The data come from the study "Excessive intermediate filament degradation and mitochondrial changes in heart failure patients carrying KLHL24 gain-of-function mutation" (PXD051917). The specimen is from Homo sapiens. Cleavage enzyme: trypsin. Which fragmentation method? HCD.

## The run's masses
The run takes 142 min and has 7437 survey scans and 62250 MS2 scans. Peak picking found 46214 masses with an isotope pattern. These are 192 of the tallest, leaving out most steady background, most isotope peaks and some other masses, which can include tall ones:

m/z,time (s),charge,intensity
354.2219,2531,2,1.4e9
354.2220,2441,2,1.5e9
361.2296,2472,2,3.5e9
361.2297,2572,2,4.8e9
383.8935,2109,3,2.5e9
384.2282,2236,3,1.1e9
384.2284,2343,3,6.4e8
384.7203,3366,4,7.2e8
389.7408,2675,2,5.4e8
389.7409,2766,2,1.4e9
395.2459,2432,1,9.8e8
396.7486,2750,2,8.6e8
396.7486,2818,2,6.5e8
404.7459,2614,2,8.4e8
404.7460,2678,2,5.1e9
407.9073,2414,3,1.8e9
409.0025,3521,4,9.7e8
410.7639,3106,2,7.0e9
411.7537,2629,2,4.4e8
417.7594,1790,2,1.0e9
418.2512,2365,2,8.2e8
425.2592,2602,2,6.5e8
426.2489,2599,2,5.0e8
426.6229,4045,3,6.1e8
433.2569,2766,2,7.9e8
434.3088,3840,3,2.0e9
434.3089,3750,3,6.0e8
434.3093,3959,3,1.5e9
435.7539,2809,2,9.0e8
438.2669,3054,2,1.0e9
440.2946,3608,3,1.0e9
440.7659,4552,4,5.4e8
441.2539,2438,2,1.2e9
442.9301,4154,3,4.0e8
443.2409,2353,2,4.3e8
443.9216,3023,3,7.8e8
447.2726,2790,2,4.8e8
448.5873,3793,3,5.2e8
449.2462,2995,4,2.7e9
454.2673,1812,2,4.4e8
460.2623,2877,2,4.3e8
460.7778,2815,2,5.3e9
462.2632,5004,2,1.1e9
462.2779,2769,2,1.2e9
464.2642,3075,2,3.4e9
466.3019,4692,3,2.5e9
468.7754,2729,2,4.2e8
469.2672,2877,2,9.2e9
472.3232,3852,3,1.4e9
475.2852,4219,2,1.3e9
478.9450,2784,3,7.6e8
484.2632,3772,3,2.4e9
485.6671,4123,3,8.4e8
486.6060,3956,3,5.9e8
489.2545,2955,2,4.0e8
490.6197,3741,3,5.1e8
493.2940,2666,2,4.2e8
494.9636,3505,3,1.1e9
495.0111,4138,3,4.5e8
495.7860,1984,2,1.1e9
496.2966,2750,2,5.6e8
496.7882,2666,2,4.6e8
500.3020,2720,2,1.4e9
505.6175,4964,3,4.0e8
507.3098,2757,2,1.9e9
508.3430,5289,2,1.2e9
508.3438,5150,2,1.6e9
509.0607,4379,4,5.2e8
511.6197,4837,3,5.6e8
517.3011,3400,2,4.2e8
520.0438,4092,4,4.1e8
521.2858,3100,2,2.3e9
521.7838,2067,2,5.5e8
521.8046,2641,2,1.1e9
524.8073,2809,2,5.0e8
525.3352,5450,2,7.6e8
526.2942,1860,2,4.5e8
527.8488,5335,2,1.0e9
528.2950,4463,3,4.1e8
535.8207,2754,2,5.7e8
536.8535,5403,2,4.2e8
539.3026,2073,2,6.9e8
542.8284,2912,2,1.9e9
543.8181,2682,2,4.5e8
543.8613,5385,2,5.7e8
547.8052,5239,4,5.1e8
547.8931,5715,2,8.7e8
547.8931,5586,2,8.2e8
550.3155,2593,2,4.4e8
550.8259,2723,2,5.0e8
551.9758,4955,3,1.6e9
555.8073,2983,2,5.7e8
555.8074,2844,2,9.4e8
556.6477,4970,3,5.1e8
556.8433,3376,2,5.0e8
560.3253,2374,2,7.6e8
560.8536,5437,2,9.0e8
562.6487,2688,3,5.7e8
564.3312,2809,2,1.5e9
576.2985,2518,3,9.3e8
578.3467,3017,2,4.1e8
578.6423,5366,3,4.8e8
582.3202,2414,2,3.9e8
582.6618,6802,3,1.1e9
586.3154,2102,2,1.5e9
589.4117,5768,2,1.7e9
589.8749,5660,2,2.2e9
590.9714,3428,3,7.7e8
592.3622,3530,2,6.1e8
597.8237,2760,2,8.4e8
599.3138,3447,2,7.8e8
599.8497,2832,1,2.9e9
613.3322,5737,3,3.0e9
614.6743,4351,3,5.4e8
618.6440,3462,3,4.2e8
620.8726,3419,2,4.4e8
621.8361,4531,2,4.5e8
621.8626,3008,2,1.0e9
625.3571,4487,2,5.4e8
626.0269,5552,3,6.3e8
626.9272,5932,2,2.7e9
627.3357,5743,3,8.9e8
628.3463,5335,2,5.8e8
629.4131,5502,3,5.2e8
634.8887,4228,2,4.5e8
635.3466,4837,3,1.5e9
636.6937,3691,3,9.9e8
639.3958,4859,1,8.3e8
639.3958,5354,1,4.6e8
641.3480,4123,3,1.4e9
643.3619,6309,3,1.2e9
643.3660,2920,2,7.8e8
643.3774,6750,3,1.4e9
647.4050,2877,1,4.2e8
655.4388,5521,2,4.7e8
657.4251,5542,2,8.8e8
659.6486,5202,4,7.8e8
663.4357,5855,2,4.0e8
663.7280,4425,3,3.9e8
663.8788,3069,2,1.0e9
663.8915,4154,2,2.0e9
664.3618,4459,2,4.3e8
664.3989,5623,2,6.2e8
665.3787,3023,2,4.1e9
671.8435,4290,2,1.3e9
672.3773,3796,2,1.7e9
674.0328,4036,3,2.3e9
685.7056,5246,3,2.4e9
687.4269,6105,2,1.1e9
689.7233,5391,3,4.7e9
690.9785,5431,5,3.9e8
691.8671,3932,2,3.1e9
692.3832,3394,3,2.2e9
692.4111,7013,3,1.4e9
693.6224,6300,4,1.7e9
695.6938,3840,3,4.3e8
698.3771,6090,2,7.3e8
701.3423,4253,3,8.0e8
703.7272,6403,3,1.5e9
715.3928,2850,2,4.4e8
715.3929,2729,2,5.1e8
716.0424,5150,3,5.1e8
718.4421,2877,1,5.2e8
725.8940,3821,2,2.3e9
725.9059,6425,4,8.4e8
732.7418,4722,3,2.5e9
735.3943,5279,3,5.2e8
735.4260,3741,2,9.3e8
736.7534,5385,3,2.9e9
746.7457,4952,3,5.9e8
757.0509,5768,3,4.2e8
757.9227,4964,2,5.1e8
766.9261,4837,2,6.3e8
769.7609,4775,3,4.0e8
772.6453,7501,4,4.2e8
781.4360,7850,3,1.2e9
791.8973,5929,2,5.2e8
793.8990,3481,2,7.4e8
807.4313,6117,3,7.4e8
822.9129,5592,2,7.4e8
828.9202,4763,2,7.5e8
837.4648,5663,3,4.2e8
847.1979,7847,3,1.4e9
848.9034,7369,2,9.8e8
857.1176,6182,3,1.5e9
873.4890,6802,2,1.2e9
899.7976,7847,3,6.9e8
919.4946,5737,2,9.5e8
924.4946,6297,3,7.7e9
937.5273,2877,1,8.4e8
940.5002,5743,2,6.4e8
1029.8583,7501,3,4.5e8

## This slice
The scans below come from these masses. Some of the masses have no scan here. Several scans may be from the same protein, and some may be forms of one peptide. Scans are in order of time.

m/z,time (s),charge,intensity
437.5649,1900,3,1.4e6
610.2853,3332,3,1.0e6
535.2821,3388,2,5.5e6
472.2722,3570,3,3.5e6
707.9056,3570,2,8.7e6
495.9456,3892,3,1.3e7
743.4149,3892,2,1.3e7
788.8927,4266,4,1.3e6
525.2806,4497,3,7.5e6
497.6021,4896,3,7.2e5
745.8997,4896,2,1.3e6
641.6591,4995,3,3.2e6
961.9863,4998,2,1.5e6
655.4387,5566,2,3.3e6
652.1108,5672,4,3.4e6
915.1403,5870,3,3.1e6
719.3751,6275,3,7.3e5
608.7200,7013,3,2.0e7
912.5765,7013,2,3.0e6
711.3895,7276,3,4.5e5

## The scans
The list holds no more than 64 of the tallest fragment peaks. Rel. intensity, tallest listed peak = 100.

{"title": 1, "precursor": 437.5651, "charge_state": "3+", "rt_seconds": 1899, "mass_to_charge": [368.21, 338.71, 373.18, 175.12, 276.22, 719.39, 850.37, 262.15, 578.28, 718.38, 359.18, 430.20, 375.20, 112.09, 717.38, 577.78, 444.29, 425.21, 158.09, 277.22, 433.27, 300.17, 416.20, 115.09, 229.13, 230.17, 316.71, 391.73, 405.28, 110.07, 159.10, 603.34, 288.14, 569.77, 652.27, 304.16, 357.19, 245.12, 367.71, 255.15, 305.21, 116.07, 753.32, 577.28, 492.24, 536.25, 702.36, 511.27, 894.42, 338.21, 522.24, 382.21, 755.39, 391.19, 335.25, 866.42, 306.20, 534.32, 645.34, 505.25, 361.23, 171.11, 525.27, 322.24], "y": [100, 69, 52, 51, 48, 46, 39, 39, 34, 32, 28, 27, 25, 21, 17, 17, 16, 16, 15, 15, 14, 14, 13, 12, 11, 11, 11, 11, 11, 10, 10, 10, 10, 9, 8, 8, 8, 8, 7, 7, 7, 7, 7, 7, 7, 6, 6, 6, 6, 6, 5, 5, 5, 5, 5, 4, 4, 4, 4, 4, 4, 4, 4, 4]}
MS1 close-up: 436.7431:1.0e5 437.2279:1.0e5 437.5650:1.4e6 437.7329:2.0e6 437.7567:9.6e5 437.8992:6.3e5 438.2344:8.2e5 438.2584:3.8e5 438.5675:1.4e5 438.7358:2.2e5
What it could be:
1. (tmtpro)-RPTC(cam)TESR	secure
Source protein: Centrosomal protein of 68 kDa (CEP68, Q76N32)
Explained peaks: 373.18 = y(3)-H2O, 175.12 = y(1), 850.37 = y(7), 262.15 = y(2), 112.09 = immonium R-NH3, 158.09 = y(1)-NH3, 652.27 = y(5), 245.12 = y(2)-NH3, 305.21 = tag ion, 753.32 = y(6), 492.24 = y(4), 391.19 = y(3), 525.27 = b(6)(2+)

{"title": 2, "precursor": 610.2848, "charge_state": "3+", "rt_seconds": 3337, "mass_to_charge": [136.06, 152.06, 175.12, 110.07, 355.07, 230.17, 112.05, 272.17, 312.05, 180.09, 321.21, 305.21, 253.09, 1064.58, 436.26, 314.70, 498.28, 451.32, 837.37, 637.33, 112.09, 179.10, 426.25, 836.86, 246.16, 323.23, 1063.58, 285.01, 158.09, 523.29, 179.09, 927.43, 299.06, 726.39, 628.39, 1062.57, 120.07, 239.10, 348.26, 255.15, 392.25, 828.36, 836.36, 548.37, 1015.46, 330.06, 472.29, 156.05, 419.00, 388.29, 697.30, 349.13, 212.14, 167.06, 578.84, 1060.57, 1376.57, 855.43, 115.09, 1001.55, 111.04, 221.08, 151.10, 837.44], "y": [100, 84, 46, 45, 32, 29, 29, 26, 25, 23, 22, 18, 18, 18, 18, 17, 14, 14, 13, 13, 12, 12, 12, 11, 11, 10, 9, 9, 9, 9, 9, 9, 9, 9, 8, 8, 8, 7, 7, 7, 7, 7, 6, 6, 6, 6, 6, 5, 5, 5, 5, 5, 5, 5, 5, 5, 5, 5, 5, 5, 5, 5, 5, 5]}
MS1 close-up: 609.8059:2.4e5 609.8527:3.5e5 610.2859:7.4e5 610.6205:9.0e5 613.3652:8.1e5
What it could be:
1. (tmtpro)-MSNC(cam)C(cam)EDISRPR	secure
Source protein: Palmitoyltransferase ZDHHC21 (ZDHHC21, Q8IVQ6)
Explained peaks: 175.12 = y(1), 272.17 = y(2), 305.21 = tag ion, 436.26 = b(1), 314.70 = y(5)(2+), 498.28 = y(4)-NH3, 637.33 = b(3), 112.09 = immonium R-NH3, 158.09 = y(1)-NH3, 523.29 = b(2), 726.39 = y(6)-NH3, 628.39 = y(5), 255.15 = y(2)-NH3, 1015.46 = y(8)-NH3, 697.30 = y(11)(2+), 1376.57 = y(11)-NH3, 855.43 = y(7)-NH3

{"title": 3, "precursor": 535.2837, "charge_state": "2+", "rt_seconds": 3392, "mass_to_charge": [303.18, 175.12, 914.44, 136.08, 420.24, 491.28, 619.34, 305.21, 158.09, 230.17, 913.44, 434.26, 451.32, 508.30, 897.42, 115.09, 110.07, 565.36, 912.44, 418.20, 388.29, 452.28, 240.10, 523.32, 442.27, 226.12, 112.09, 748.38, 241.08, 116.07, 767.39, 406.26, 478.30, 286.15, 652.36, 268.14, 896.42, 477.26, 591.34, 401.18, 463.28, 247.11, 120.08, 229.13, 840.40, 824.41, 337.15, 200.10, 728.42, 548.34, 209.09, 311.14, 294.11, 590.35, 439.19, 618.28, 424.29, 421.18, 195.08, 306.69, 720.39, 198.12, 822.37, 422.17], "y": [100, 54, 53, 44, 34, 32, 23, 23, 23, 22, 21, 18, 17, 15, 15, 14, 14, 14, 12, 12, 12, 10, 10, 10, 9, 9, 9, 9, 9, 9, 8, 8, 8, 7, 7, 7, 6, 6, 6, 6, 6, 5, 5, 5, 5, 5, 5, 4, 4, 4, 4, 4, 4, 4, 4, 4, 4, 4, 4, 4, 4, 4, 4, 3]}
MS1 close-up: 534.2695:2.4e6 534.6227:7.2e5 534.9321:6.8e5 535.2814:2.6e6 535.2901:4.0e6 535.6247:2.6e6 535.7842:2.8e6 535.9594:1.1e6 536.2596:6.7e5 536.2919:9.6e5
What it could be:
1. (tmtpro)-FAEDGAR	secure
Source protein: Frizzled-1 (FZD1, Q9UP38)
Explained peaks: 303.18 = y(3), 175.12 = y(1), 305.21 = tag ion, 158.09 = y(1)-NH3, 418.20 = y(4), 452.28 = b(1), 523.32 = b(2), 112.09 = immonium R-NH3, 767.39 = b(4), 286.15 = y(3)-NH3, 652.36 = b(3), 401.18 = y(4)-NH3, 120.08 = immonium F, 229.13 = y(2)-NH3, 824.41 = b(5), 618.28 = y(6), 424.29 = a(1)

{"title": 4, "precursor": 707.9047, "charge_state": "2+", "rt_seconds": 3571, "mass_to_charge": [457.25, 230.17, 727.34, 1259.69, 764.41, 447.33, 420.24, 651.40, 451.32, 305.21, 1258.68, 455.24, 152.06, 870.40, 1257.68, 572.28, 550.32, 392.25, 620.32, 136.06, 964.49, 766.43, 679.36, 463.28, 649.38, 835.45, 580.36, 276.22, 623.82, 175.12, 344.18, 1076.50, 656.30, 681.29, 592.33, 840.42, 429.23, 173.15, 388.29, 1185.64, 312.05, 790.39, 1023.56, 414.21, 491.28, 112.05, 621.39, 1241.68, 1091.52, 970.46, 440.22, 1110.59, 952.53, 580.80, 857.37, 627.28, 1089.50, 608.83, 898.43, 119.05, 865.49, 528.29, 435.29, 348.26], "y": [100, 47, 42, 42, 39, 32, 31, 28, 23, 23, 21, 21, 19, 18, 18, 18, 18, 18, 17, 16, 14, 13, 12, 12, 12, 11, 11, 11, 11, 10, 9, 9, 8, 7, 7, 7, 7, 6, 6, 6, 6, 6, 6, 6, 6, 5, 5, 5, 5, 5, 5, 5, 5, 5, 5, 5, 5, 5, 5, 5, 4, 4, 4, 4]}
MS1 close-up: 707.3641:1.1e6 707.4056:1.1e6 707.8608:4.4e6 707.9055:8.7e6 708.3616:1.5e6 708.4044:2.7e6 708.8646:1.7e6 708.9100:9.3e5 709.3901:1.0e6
What it could be:
1. (tmtpro)-SASVDAEK(tmtpro)	secure
Source protein: Cullin-4B (CUL4B, Q13620) (or a close relative)
Explained peaks: 764.41 = b(5), 651.40 = y(3), 451.32 = y(1), 305.21 = tag ion, 550.32 = b(3), 392.25 = b(1), 964.49 = b(7), 766.43 = y(4), 463.28 = b(2), 649.38 = b(4), 835.45 = b(6), 580.36 = y(2), 1023.56 = y(7), 621.39 = a(4), 952.53 = y(6), 865.49 = y(5), 435.29 = a(2)

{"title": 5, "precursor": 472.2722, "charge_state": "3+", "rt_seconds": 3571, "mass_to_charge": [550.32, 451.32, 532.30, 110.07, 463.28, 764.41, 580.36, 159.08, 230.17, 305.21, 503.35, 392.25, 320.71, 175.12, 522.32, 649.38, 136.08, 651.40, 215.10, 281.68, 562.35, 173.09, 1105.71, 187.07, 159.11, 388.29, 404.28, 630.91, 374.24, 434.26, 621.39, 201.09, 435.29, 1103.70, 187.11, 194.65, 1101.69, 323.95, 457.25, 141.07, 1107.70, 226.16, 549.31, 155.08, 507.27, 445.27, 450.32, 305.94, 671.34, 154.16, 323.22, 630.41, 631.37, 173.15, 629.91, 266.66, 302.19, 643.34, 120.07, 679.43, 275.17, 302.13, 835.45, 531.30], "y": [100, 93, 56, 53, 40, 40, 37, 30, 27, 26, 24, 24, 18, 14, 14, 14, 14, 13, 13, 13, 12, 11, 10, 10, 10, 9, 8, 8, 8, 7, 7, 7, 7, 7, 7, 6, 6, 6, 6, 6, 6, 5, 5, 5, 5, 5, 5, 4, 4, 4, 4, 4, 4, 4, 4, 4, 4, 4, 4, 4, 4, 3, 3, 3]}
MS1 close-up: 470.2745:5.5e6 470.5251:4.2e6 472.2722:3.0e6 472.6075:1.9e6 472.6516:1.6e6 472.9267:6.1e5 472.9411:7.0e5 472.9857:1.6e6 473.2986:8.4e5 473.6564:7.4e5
The same neutral mass as scan 4, in a different charge state and at about the same time. The peaks in common include that scan's b(2), b(3), b(4), b(5), b(6), y(1), y(2) and y(3).
What it could be:
1. (tmtpro)-SASVDAEK(tmtpro)	secure
Source protein: Cullin-4B (CUL4B, Q13620) (or a close relative)
Explained peaks: 550.32 = b(3), 451.32 = y(1), 532.30 = b(3)-H2O, 463.28 = b(2), 764.41 = b(5), 580.36 = y(2), 159.08 = internal AS, 305.21 = tag ion, 392.25 = b(1), 522.32 = a(3), 649.38 = b(4), 651.40 = y(3), 215.10 = internal VD, 281.68 = y(2)-H2O(2+), 562.35 = y(2)-H2O, 173.09 = internal AE-CO, 187.07 = internal DA, 159.11 = internal SV-CO, 621.39 = a(4), 201.09 = internal AE, 435.29 = a(2), 187.11 = internal SV, 141.07 = internal AS-H2O, 226.16 = y(1)(2+), 445.27 = b(2)-H2O, 631.37 = b(4)-H2O, 302.13 = internal SVD, 835.45 = b(6)

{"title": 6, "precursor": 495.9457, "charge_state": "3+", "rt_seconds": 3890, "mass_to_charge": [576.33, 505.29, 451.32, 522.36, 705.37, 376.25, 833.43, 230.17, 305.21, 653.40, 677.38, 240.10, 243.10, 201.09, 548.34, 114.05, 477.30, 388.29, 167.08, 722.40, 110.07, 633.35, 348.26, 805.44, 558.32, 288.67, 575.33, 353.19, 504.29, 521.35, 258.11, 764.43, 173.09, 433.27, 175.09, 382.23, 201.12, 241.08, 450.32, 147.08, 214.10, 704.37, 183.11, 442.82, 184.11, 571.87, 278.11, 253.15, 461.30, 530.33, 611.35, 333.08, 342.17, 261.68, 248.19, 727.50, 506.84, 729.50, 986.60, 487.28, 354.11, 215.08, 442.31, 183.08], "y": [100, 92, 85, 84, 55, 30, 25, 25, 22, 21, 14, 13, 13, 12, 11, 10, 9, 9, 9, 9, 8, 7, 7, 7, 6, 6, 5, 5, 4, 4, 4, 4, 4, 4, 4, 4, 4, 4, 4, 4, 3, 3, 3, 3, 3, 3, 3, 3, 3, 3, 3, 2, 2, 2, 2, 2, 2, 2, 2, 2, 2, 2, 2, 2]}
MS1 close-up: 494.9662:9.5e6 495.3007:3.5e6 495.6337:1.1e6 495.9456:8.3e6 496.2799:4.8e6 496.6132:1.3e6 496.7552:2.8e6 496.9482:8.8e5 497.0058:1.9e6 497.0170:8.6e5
What it could be:
1. (tmtpro)-AEAEQMAK(tmtpro)	secure
Source protein: Flotillin-1 (FLOT1, O75955)
Explained peaks: 576.33 = b(3), 505.29 = b(2), 451.32 = y(1), 522.36 = y(2), 705.37 = b(4), 376.25 = b(1), 833.43 = b(5), 305.21 = tag ion, 653.40 = y(3), 677.38 = a(4), 240.10 = internal EQ-H2O, 201.09 = internal EA, 548.34 = a(3), 477.30 = a(2), 348.26 = a(1), 805.44 = a(5), 558.32 = b(3)-H2O, 258.11 = internal EQ, 764.43 = y(4)-NH3, 173.09 = internal EA-CO, 261.68 = y(2)(2+), 487.28 = b(2)-H2O, 183.08 = internal EA-H2O

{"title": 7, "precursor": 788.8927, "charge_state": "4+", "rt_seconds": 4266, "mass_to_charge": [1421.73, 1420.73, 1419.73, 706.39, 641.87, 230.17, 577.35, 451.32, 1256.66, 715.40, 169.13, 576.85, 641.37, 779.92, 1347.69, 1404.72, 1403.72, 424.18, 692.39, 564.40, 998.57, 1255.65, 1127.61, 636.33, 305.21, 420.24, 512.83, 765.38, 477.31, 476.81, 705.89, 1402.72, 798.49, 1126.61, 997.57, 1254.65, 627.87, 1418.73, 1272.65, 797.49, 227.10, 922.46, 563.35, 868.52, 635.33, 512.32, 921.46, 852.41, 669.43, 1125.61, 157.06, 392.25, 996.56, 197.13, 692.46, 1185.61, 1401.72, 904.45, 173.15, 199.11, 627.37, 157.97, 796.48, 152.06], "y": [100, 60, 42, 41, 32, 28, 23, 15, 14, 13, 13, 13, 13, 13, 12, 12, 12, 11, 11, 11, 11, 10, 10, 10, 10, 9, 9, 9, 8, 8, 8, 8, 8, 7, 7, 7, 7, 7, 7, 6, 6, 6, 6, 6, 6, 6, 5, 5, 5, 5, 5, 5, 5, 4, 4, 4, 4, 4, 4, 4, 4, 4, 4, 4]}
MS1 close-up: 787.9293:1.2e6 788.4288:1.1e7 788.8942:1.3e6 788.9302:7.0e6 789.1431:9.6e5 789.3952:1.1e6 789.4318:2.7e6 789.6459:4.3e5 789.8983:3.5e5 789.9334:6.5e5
What it could be:
1. (tmtpro)-MAEESSSSSSSSSPTAATSQQQQLK(tmtpro)	probable
Source protein: Cullin-4B (CUL4B, Q13620)
Explained peaks: 451.32 = y(1), 564.40 = y(2), 636.33 = b(3), 305.21 = tag ion, 765.38 = b(4), 852.41 = b(5), 692.46 = y(3)

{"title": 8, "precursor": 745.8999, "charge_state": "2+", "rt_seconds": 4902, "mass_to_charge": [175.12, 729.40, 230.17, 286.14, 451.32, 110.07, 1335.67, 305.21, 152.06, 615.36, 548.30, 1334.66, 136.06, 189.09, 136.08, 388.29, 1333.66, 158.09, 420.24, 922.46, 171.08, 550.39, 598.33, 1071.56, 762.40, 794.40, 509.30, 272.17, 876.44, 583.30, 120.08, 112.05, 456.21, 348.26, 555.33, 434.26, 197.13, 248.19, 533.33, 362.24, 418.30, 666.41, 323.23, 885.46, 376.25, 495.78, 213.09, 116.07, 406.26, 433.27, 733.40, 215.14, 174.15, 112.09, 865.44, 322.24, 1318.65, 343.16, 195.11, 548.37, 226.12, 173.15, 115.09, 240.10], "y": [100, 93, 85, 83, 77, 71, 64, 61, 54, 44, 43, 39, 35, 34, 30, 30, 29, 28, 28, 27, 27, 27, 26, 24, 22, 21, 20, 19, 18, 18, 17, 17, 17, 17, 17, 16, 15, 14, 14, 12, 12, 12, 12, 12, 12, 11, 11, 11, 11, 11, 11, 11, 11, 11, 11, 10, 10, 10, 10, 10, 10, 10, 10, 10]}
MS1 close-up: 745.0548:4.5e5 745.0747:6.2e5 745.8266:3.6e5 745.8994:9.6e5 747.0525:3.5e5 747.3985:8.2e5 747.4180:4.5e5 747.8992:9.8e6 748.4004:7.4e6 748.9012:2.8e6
What it could be:
1. (tmtpro)-DINDNPPVFR	secure
Source protein: Protocadherin alpha-12 (PCDHA12, Q9UN75) (or a close relative)
Explained peaks: 175.12 = y(1), 729.40 = y(6), 305.21 = tag ion, 615.36 = y(5), 158.09 = y(1)-NH3, 420.24 = b(1), 598.33 = y(5)-NH3, 1071.56 = y(9), 762.40 = b(4), 876.44 = b(5), 120.08 = immonium F, 533.33 = b(2), 112.09 = immonium R-NH3, 343.16 = internal IND

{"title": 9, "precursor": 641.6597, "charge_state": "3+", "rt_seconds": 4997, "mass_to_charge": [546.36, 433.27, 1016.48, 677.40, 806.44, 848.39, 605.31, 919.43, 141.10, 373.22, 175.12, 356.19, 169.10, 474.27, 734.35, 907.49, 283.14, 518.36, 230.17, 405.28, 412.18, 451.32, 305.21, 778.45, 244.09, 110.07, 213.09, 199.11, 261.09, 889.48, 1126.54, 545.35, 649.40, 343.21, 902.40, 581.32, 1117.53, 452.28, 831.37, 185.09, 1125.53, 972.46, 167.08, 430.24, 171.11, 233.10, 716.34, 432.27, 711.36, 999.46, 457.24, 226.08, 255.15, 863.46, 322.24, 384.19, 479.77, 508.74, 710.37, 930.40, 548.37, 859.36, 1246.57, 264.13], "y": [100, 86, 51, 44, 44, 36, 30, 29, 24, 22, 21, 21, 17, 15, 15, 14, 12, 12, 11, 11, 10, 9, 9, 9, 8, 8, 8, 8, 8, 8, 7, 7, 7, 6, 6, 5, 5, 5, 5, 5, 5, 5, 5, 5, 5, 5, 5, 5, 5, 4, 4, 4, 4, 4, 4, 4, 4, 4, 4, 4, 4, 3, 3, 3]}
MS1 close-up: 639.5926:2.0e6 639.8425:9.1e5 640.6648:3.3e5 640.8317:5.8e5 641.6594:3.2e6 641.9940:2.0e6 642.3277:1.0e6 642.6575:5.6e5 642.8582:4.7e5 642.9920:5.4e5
What it could be:
1. (tmtpro)-QLMETPANEMTPTR	secure
Source protein: Cytosol aminopeptidase (LAP3, P28838)
Explained peaks: 546.36 = b(2), 433.27 = b(1), 1016.48 = y(9), 677.40 = b(3), 806.44 = b(4), 848.39 = y(7), 605.31 = y(5), 919.43 = y(8), 141.10 = internal PA-CO, 373.22 = y(3), 175.12 = y(1), 356.19 = y(3)-NH3, 169.10 = internal PA, 474.27 = y(4), 734.35 = y(6), 907.49 = b(5), 283.14 = internal PAN, 518.36 = a(2), 405.28 = a(1), 412.18 = internal PANE, 305.21 = tag ion, 778.45 = a(4), 244.09 = internal NE, 199.11 = internal TP, 261.09 = internal ME, 889.48 = b(5)-H2O, 649.40 = a(3), 902.40 = y(8)-NH3, 1117.53 = y(10), 831.37 = y(7)-NH3, 171.11 = internal TP-CO, 233.10 = internal MT, 716.34 = y(6)-H2O, 999.46 = y(9)-NH3, 457.24 = y(4)-NH3, 226.08 = internal NE-H2O, 384.19 = internal TPAN, 508.74 = y(9)(2+), 1246.57 = y(11)

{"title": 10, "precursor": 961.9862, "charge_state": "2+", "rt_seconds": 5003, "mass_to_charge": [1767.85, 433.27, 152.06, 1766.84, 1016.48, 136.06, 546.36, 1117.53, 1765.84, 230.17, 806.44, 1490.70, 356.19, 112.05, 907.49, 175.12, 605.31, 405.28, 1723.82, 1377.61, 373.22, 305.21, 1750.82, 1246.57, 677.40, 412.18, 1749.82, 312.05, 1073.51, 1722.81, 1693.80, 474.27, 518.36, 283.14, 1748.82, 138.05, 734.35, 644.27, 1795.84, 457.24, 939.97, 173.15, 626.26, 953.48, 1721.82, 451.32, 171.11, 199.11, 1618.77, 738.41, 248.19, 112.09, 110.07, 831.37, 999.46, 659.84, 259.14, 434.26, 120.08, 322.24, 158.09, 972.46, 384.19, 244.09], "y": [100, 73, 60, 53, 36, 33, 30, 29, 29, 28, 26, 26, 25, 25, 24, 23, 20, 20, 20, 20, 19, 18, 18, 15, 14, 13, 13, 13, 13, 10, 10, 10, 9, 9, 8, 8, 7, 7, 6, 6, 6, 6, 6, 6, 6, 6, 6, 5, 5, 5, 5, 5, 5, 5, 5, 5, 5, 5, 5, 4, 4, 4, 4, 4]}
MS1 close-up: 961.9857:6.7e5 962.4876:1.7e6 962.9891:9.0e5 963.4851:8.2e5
The same neutral mass as scan 9, at another charge and at about the same time. Shared peaks include scan 9's y(1), y(3), y(4), y(5), y(6), y(9), y(10) and y(11).
What it could be:
1. (tmtpro)-QLMETPANEMTPTR	secure
Source protein: Cytosol aminopeptidase (LAP3, P28838)
Explained peaks: 433.27 = b(1), 1016.48 = y(9), 546.36 = b(2), 1117.53 = y(10), 806.44 = b(4), 1490.70 = y(13), 356.19 = y(3)-NH3, 907.49 = b(5), 175.12 = y(1), 605.31 = y(5), 405.28 = a(1), 1377.61 = y(12), 373.22 = y(3), 305.21 = tag ion, 1246.57 = y(11), 677.40 = b(3), 412.18 = internal PANE, 474.27 = y(4), 518.36 = a(2), 283.14 = internal PAN, 734.35 = y(6), 644.27 = internal PANEMT, 457.24 = y(4)-NH3, 953.48 = precursor-NH3(2+), 171.11 = internal TP-CO, 199.11 = internal TP, 112.09 = immonium R-NH3, 831.37 = y(7)-NH3, 999.46 = y(9)-NH3, 259.14 = y(2)-NH3, 158.09 = y(1)-NH3, 384.19 = internal TPAN, 244.09 = internal NE

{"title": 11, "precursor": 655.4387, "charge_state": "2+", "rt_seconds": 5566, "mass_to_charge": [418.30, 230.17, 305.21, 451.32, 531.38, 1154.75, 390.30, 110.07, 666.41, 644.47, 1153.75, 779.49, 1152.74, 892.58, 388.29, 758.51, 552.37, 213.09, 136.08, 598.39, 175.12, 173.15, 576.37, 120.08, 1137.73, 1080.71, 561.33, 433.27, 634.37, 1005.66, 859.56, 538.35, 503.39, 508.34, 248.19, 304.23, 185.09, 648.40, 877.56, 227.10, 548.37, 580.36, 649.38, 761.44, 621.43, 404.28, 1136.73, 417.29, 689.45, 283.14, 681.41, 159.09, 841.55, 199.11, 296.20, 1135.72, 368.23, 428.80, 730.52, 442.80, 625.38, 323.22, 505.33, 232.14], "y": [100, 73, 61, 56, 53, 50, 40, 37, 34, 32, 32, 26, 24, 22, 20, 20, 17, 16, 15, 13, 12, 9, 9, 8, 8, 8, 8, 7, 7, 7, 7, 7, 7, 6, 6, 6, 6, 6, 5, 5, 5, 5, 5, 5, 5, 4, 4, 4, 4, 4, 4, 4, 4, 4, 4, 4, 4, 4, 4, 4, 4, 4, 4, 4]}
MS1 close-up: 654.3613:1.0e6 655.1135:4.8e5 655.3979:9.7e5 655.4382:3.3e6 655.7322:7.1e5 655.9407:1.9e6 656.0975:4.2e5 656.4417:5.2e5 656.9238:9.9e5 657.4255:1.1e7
What it could be:
1. (tmtpro)-LLLGSAK(tmtpro)	uncertain
Explained peaks: 418.30 = b(1), 305.21 = tag ion, 451.32 = y(1), 531.38 = b(2), 390.30 = a(1), 666.41 = y(4), 644.47 = b(3), 779.49 = y(5), 892.58 = y(6), 859.56 = b(6), 503.39 = a(2), 648.40 = y(4)-H2O, 649.38 = y(4)-NH3, 841.55 = b(6)-H2O, 505.33 = y(2)-NH3

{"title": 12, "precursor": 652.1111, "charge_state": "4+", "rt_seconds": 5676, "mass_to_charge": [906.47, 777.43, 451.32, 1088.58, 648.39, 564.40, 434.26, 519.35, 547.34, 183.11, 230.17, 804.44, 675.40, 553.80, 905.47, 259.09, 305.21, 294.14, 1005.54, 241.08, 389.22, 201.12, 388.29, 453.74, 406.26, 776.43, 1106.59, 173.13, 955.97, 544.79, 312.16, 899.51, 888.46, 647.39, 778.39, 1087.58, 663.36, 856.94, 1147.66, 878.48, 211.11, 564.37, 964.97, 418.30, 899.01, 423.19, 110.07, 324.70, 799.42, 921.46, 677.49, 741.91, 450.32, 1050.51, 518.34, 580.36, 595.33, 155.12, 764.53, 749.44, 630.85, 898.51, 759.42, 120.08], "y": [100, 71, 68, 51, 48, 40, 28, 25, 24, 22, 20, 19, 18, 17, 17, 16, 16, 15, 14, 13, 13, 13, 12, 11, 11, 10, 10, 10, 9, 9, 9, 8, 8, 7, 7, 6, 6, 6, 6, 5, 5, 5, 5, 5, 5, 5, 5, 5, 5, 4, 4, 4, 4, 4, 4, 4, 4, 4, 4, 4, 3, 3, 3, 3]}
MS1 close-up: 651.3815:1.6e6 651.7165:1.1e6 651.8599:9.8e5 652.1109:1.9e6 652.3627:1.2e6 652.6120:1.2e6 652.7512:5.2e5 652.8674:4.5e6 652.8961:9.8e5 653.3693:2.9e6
What it could be:
1. (tmtpro)-ELQEMDK(tmtpro)DDESLIK(tmtpro)	secure
Source protein: Rho GDP-dissociation inhibitor 2 (ARHGDIB, P52566)
Explained peaks: 451.32 = y(1), 564.40 = y(2), 434.26 = b(1), 519.35 = a(2), 547.34 = b(2), 804.44 = b(4), 675.40 = b(3), 553.80 = y(7)-NH3(2+), 305.21 = tag ion, 406.26 = a(1), 1106.59 = y(7)-NH3, 955.97 = b(11)-H2O(2+), 778.39 = internal DK(tmtpro)DD, 663.36 = internal DK(tmtpro)D, 856.94 = b(9)(2+), 964.97 = b(11)(2+), 799.42 = b(8)(2+), 921.46 = b(10)(2+), 677.49 = y(3), 741.91 = b(7)(2+), 1050.51 = b(6)

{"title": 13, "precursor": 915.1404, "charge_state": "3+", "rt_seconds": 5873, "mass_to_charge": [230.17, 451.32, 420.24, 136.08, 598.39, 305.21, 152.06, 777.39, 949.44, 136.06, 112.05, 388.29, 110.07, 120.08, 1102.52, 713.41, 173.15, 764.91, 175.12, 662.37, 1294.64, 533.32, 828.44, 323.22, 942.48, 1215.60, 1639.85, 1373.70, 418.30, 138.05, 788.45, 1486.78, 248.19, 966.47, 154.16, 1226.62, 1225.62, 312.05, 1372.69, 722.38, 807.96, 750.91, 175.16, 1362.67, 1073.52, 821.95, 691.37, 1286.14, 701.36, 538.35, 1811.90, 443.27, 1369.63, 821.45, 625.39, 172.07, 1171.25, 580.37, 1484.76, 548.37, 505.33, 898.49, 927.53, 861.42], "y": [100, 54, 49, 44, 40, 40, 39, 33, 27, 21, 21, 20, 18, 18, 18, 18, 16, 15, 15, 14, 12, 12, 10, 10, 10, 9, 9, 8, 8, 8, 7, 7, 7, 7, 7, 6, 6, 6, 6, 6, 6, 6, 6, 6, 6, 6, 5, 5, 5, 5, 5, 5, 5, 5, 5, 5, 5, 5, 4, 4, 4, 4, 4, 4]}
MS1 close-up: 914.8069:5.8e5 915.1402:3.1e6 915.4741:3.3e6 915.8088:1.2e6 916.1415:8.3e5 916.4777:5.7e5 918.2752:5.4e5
What it could be:
1. (tmtpro)-DIEDGDK(tmtpro)FIC(cam)NDDFK(tmtpro)	secure
Source protein: Cullin-4B (CUL4B, Q13620)
Explained peaks: 451.32 = y(1), 420.24 = b(1), 598.39 = y(2), 305.21 = tag ion, 777.39 = b(4), 949.44 = b(6), 120.08 = immonium F, 1102.52 = y(6), 713.41 = y(3), 764.91 = b(8)(2+), 662.37 = b(3), 533.32 = b(2), 828.44 = y(4), 942.48 = y(5), 1215.60 = y(7), 1362.67 = y(8), 1073.52 = b(13)(2+), 821.95 = b(9)(2+) iso1, 691.37 = b(7)(2+), 821.45 = b(9)(2+), 580.37 = y(2)-H2O, 505.33 = a(2)

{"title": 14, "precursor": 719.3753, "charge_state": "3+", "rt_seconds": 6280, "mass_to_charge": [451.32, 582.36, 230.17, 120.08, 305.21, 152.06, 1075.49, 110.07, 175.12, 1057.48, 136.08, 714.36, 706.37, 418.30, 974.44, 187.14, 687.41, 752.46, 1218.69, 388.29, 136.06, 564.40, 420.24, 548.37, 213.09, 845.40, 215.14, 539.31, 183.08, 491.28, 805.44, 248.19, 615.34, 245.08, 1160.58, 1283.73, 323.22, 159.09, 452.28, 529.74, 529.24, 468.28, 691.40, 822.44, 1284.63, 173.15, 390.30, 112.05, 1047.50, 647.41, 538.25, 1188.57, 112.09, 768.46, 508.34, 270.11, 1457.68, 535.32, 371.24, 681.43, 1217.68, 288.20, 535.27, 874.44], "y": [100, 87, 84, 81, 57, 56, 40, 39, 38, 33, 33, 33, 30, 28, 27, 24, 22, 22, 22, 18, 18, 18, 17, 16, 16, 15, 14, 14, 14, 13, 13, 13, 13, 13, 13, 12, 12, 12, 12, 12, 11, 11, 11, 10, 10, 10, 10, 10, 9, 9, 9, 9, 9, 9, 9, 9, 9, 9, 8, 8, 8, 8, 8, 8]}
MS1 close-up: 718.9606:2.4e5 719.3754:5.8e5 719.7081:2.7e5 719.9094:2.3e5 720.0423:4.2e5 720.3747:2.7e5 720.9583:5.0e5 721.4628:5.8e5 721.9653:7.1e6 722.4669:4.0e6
What it could be:
1. TIRPMDMETIEASVMK(tmtpro)	secure
Source protein: Pyruvate dehydrogenase E1 component subunit beta, mitochondrial (PDHB, P11177)
Explained peaks: 451.32 = y(1), 582.36 = y(2), 305.21 = tag ion, 1075.49 = b(9), 1057.48 = b(9)-H2O, 714.36 = b(6), 974.44 = b(8), 187.14 = a(2), 845.40 = b(7), 215.14 = b(2), 1160.58 = a(10), 529.74 = b(9)-H2O(2+) iso1, 529.24 = b(9)-H2O(2+), 1047.50 = a(9), 538.25 = b(9)(2+), 1188.57 = b(10), 112.09 = immonium R-NH3, 768.46 = y(4), 1457.68 = b(13)-H2O, 371.24 = b(3), 681.43 = y(3)

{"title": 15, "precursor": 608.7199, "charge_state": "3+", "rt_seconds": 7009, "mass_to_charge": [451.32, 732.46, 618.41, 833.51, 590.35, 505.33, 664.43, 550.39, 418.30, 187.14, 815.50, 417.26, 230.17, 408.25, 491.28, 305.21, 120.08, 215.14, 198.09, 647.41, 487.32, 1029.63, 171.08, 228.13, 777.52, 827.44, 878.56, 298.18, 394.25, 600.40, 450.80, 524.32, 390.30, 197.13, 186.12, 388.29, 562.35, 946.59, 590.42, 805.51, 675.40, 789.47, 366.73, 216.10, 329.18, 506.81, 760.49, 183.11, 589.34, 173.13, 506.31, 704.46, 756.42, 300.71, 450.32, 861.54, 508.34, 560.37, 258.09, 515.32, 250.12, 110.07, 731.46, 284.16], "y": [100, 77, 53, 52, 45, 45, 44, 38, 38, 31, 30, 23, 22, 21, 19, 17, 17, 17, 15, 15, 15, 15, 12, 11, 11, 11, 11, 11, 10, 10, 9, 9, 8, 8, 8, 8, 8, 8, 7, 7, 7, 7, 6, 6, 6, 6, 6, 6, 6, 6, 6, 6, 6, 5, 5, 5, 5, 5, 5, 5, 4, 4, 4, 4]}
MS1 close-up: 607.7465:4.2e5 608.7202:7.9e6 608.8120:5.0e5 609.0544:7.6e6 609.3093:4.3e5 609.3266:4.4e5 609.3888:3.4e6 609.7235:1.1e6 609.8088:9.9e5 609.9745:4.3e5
What it could be:
1. (tmtpro)-ISLNTLTLNVK(tmtpro)	secure
Source protein: Flotillin-1 (FLOT1, O75955)
Explained peaks: 451.32 = y(1), 732.46 = b(4), 618.41 = b(3), 833.51 = b(5), 505.33 = b(2), 664.43 = y(3), 550.39 = y(2), 418.30 = b(1), 187.14 = internal TL-CO, 815.50 = b(5)-H2O, 305.21 = tag ion, 215.14 = internal TL, 198.09 = internal NT-H2O, 647.41 = y(3)-NH3, 487.32 = b(2)-H2O, 1029.63 = b(7)-H2O, 228.13 = internal LN, 777.52 = y(4), 878.56 = y(5), 600.40 = b(3)-H2O, 390.30 = a(1), 197.13 = internal TL-H2O, 946.59 = b(6), 590.42 = a(3), 805.51 = a(5), 216.10 = internal NT, 329.18 = internal LNT, 760.49 = y(4)-NH3, 704.46 = a(4), 861.54 = y(5)-NH3

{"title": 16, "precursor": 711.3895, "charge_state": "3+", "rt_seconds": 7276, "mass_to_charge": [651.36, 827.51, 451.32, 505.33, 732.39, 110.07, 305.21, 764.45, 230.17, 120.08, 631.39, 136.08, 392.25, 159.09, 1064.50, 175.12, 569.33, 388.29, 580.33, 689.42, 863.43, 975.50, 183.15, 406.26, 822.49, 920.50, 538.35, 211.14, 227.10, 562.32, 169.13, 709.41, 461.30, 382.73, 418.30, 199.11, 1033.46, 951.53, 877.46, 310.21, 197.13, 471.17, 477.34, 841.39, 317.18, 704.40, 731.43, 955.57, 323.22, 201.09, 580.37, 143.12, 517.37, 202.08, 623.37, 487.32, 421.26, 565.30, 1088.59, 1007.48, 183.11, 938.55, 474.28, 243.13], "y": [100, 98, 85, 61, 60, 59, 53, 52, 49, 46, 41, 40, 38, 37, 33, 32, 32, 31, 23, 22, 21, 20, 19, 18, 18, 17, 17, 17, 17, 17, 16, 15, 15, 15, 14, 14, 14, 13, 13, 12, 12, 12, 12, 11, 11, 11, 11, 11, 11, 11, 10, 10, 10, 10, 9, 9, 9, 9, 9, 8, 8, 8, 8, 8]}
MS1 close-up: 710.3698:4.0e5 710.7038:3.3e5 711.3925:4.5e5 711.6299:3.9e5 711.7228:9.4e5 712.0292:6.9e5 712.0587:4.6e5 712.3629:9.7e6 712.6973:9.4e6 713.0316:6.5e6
What it could be:
1. (tmtpro)-TYYMSGGLQPVPIVFR	secure
Source protein: Pyruvate dehydrogenase E1 component subunit beta, mitochondrial (PDHB, P11177)
Explained peaks: 827.51 = y(7), 732.39 = b(3), 305.21 = tag ion, 120.08 = immonium F, 631.39 = y(5), 136.08 = immonium Y, 1064.50 = b(7), 175.12 = y(1), 569.33 = b(2), 863.43 = b(4), 406.26 = b(1), 310.21 = internal VPI, 704.40 = a(3), 955.57 = y(8), 202.08 = internal SGG, 421.26 = y(3), 1007.48 = b(6), 938.55 = y(8)-NH3
Probably co-isolated: (tmtpro)-SSTAISSIAADGEFLHELEEK(tmtpro) (4+, m/z 711.38): 451.32 = y(1), 580.33 = b(3), 580.37 = y(2), 651.36 = b(4), 709.41 = y(3), 764.45 = b(5), 822.49 = y(4), 951.53 = y(5), 1088.59 = y(6)

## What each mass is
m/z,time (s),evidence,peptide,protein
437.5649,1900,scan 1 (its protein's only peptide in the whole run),(tmtpro)-RPTC(cam)TESR,CEP68 (rests on one peptide)
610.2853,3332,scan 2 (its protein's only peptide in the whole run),(tmtpro)-MSNC(cam)C(cam)EDISRPR,ZDHHC21 (rests on one peptide)
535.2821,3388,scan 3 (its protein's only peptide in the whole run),(tmtpro)-FAEDGAR,FZD1 (rests on one peptide)
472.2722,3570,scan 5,(tmtpro)-SASVDAEK(tmtpro),CUL4B (or a close relative)
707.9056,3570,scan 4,(tmtpro)-SASVDAEK(tmtpro),CUL4B (or a close relative)
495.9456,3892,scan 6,(tmtpro)-AEAEQMAK(tmtpro),FLOT1
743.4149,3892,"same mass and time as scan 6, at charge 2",(tmtpro)-AEAEQMAK(tmtpro),FLOT1
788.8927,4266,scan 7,(tmtpro)-MAEESSSSSSSSSPTAATSQQQQLK(tmtpro),CUL4B
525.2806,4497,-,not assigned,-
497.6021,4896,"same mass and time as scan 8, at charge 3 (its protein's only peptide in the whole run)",(tmtpro)-DINDNPPVFR,PCDHA12 (or a close relative) (rests on one peptide)
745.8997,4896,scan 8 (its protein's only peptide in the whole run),(tmtpro)-DINDNPPVFR,PCDHA12 (or a close relative) (rests on one peptide)
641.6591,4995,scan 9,(tmtpro)-QLMETPANEMTPTR,LAP3
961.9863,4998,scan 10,(tmtpro)-QLMETPANEMTPTR,LAP3
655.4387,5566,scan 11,(tmtpro)-LLLGSAK(tmtpro) (uncertain),-
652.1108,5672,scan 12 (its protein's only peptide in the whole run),(tmtpro)-ELQEMDK(tmtpro)DDESLIK(tmtpro),ARHGDIB (rests on one peptide)
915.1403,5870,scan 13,(tmtpro)-DIEDGDK(tmtpro)FIC(cam)NDDFK(tmtpro),CUL4B
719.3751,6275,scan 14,TIRPMDMETIEASVMK(tmtpro),PDHB
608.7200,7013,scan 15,(tmtpro)-ISLNTLTLNVK(tmtpro),FLOT1
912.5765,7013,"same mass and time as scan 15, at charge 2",(tmtpro)-ISLNTLTLNVK(tmtpro),FLOT1
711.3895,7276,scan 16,(tmtpro)-TYYMSGGLQPVPIVFR,PDHB

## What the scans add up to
- Scans 4, 5, 7 and 13: 3 peptides of Cullin-4B (CUL4B, Q13620). These scans cover residues 134-158, 620-627 and 801-815 of its 913 residues. 1 of the peptides could also come from a close relative.
- Scans 6 and 15: 2 peptides of Flotillin-1 (FLOT1, O75955). These scans cover residues 41-51 and 333-340 of its 427 residues.
- Scans 14 and 16: 2 peptides of Pyruvate dehydrogenase E1 component subunit beta, mitochondrial (PDHB, P11177). These scans cover residues 130-145 and 270-285 of its 359 residues.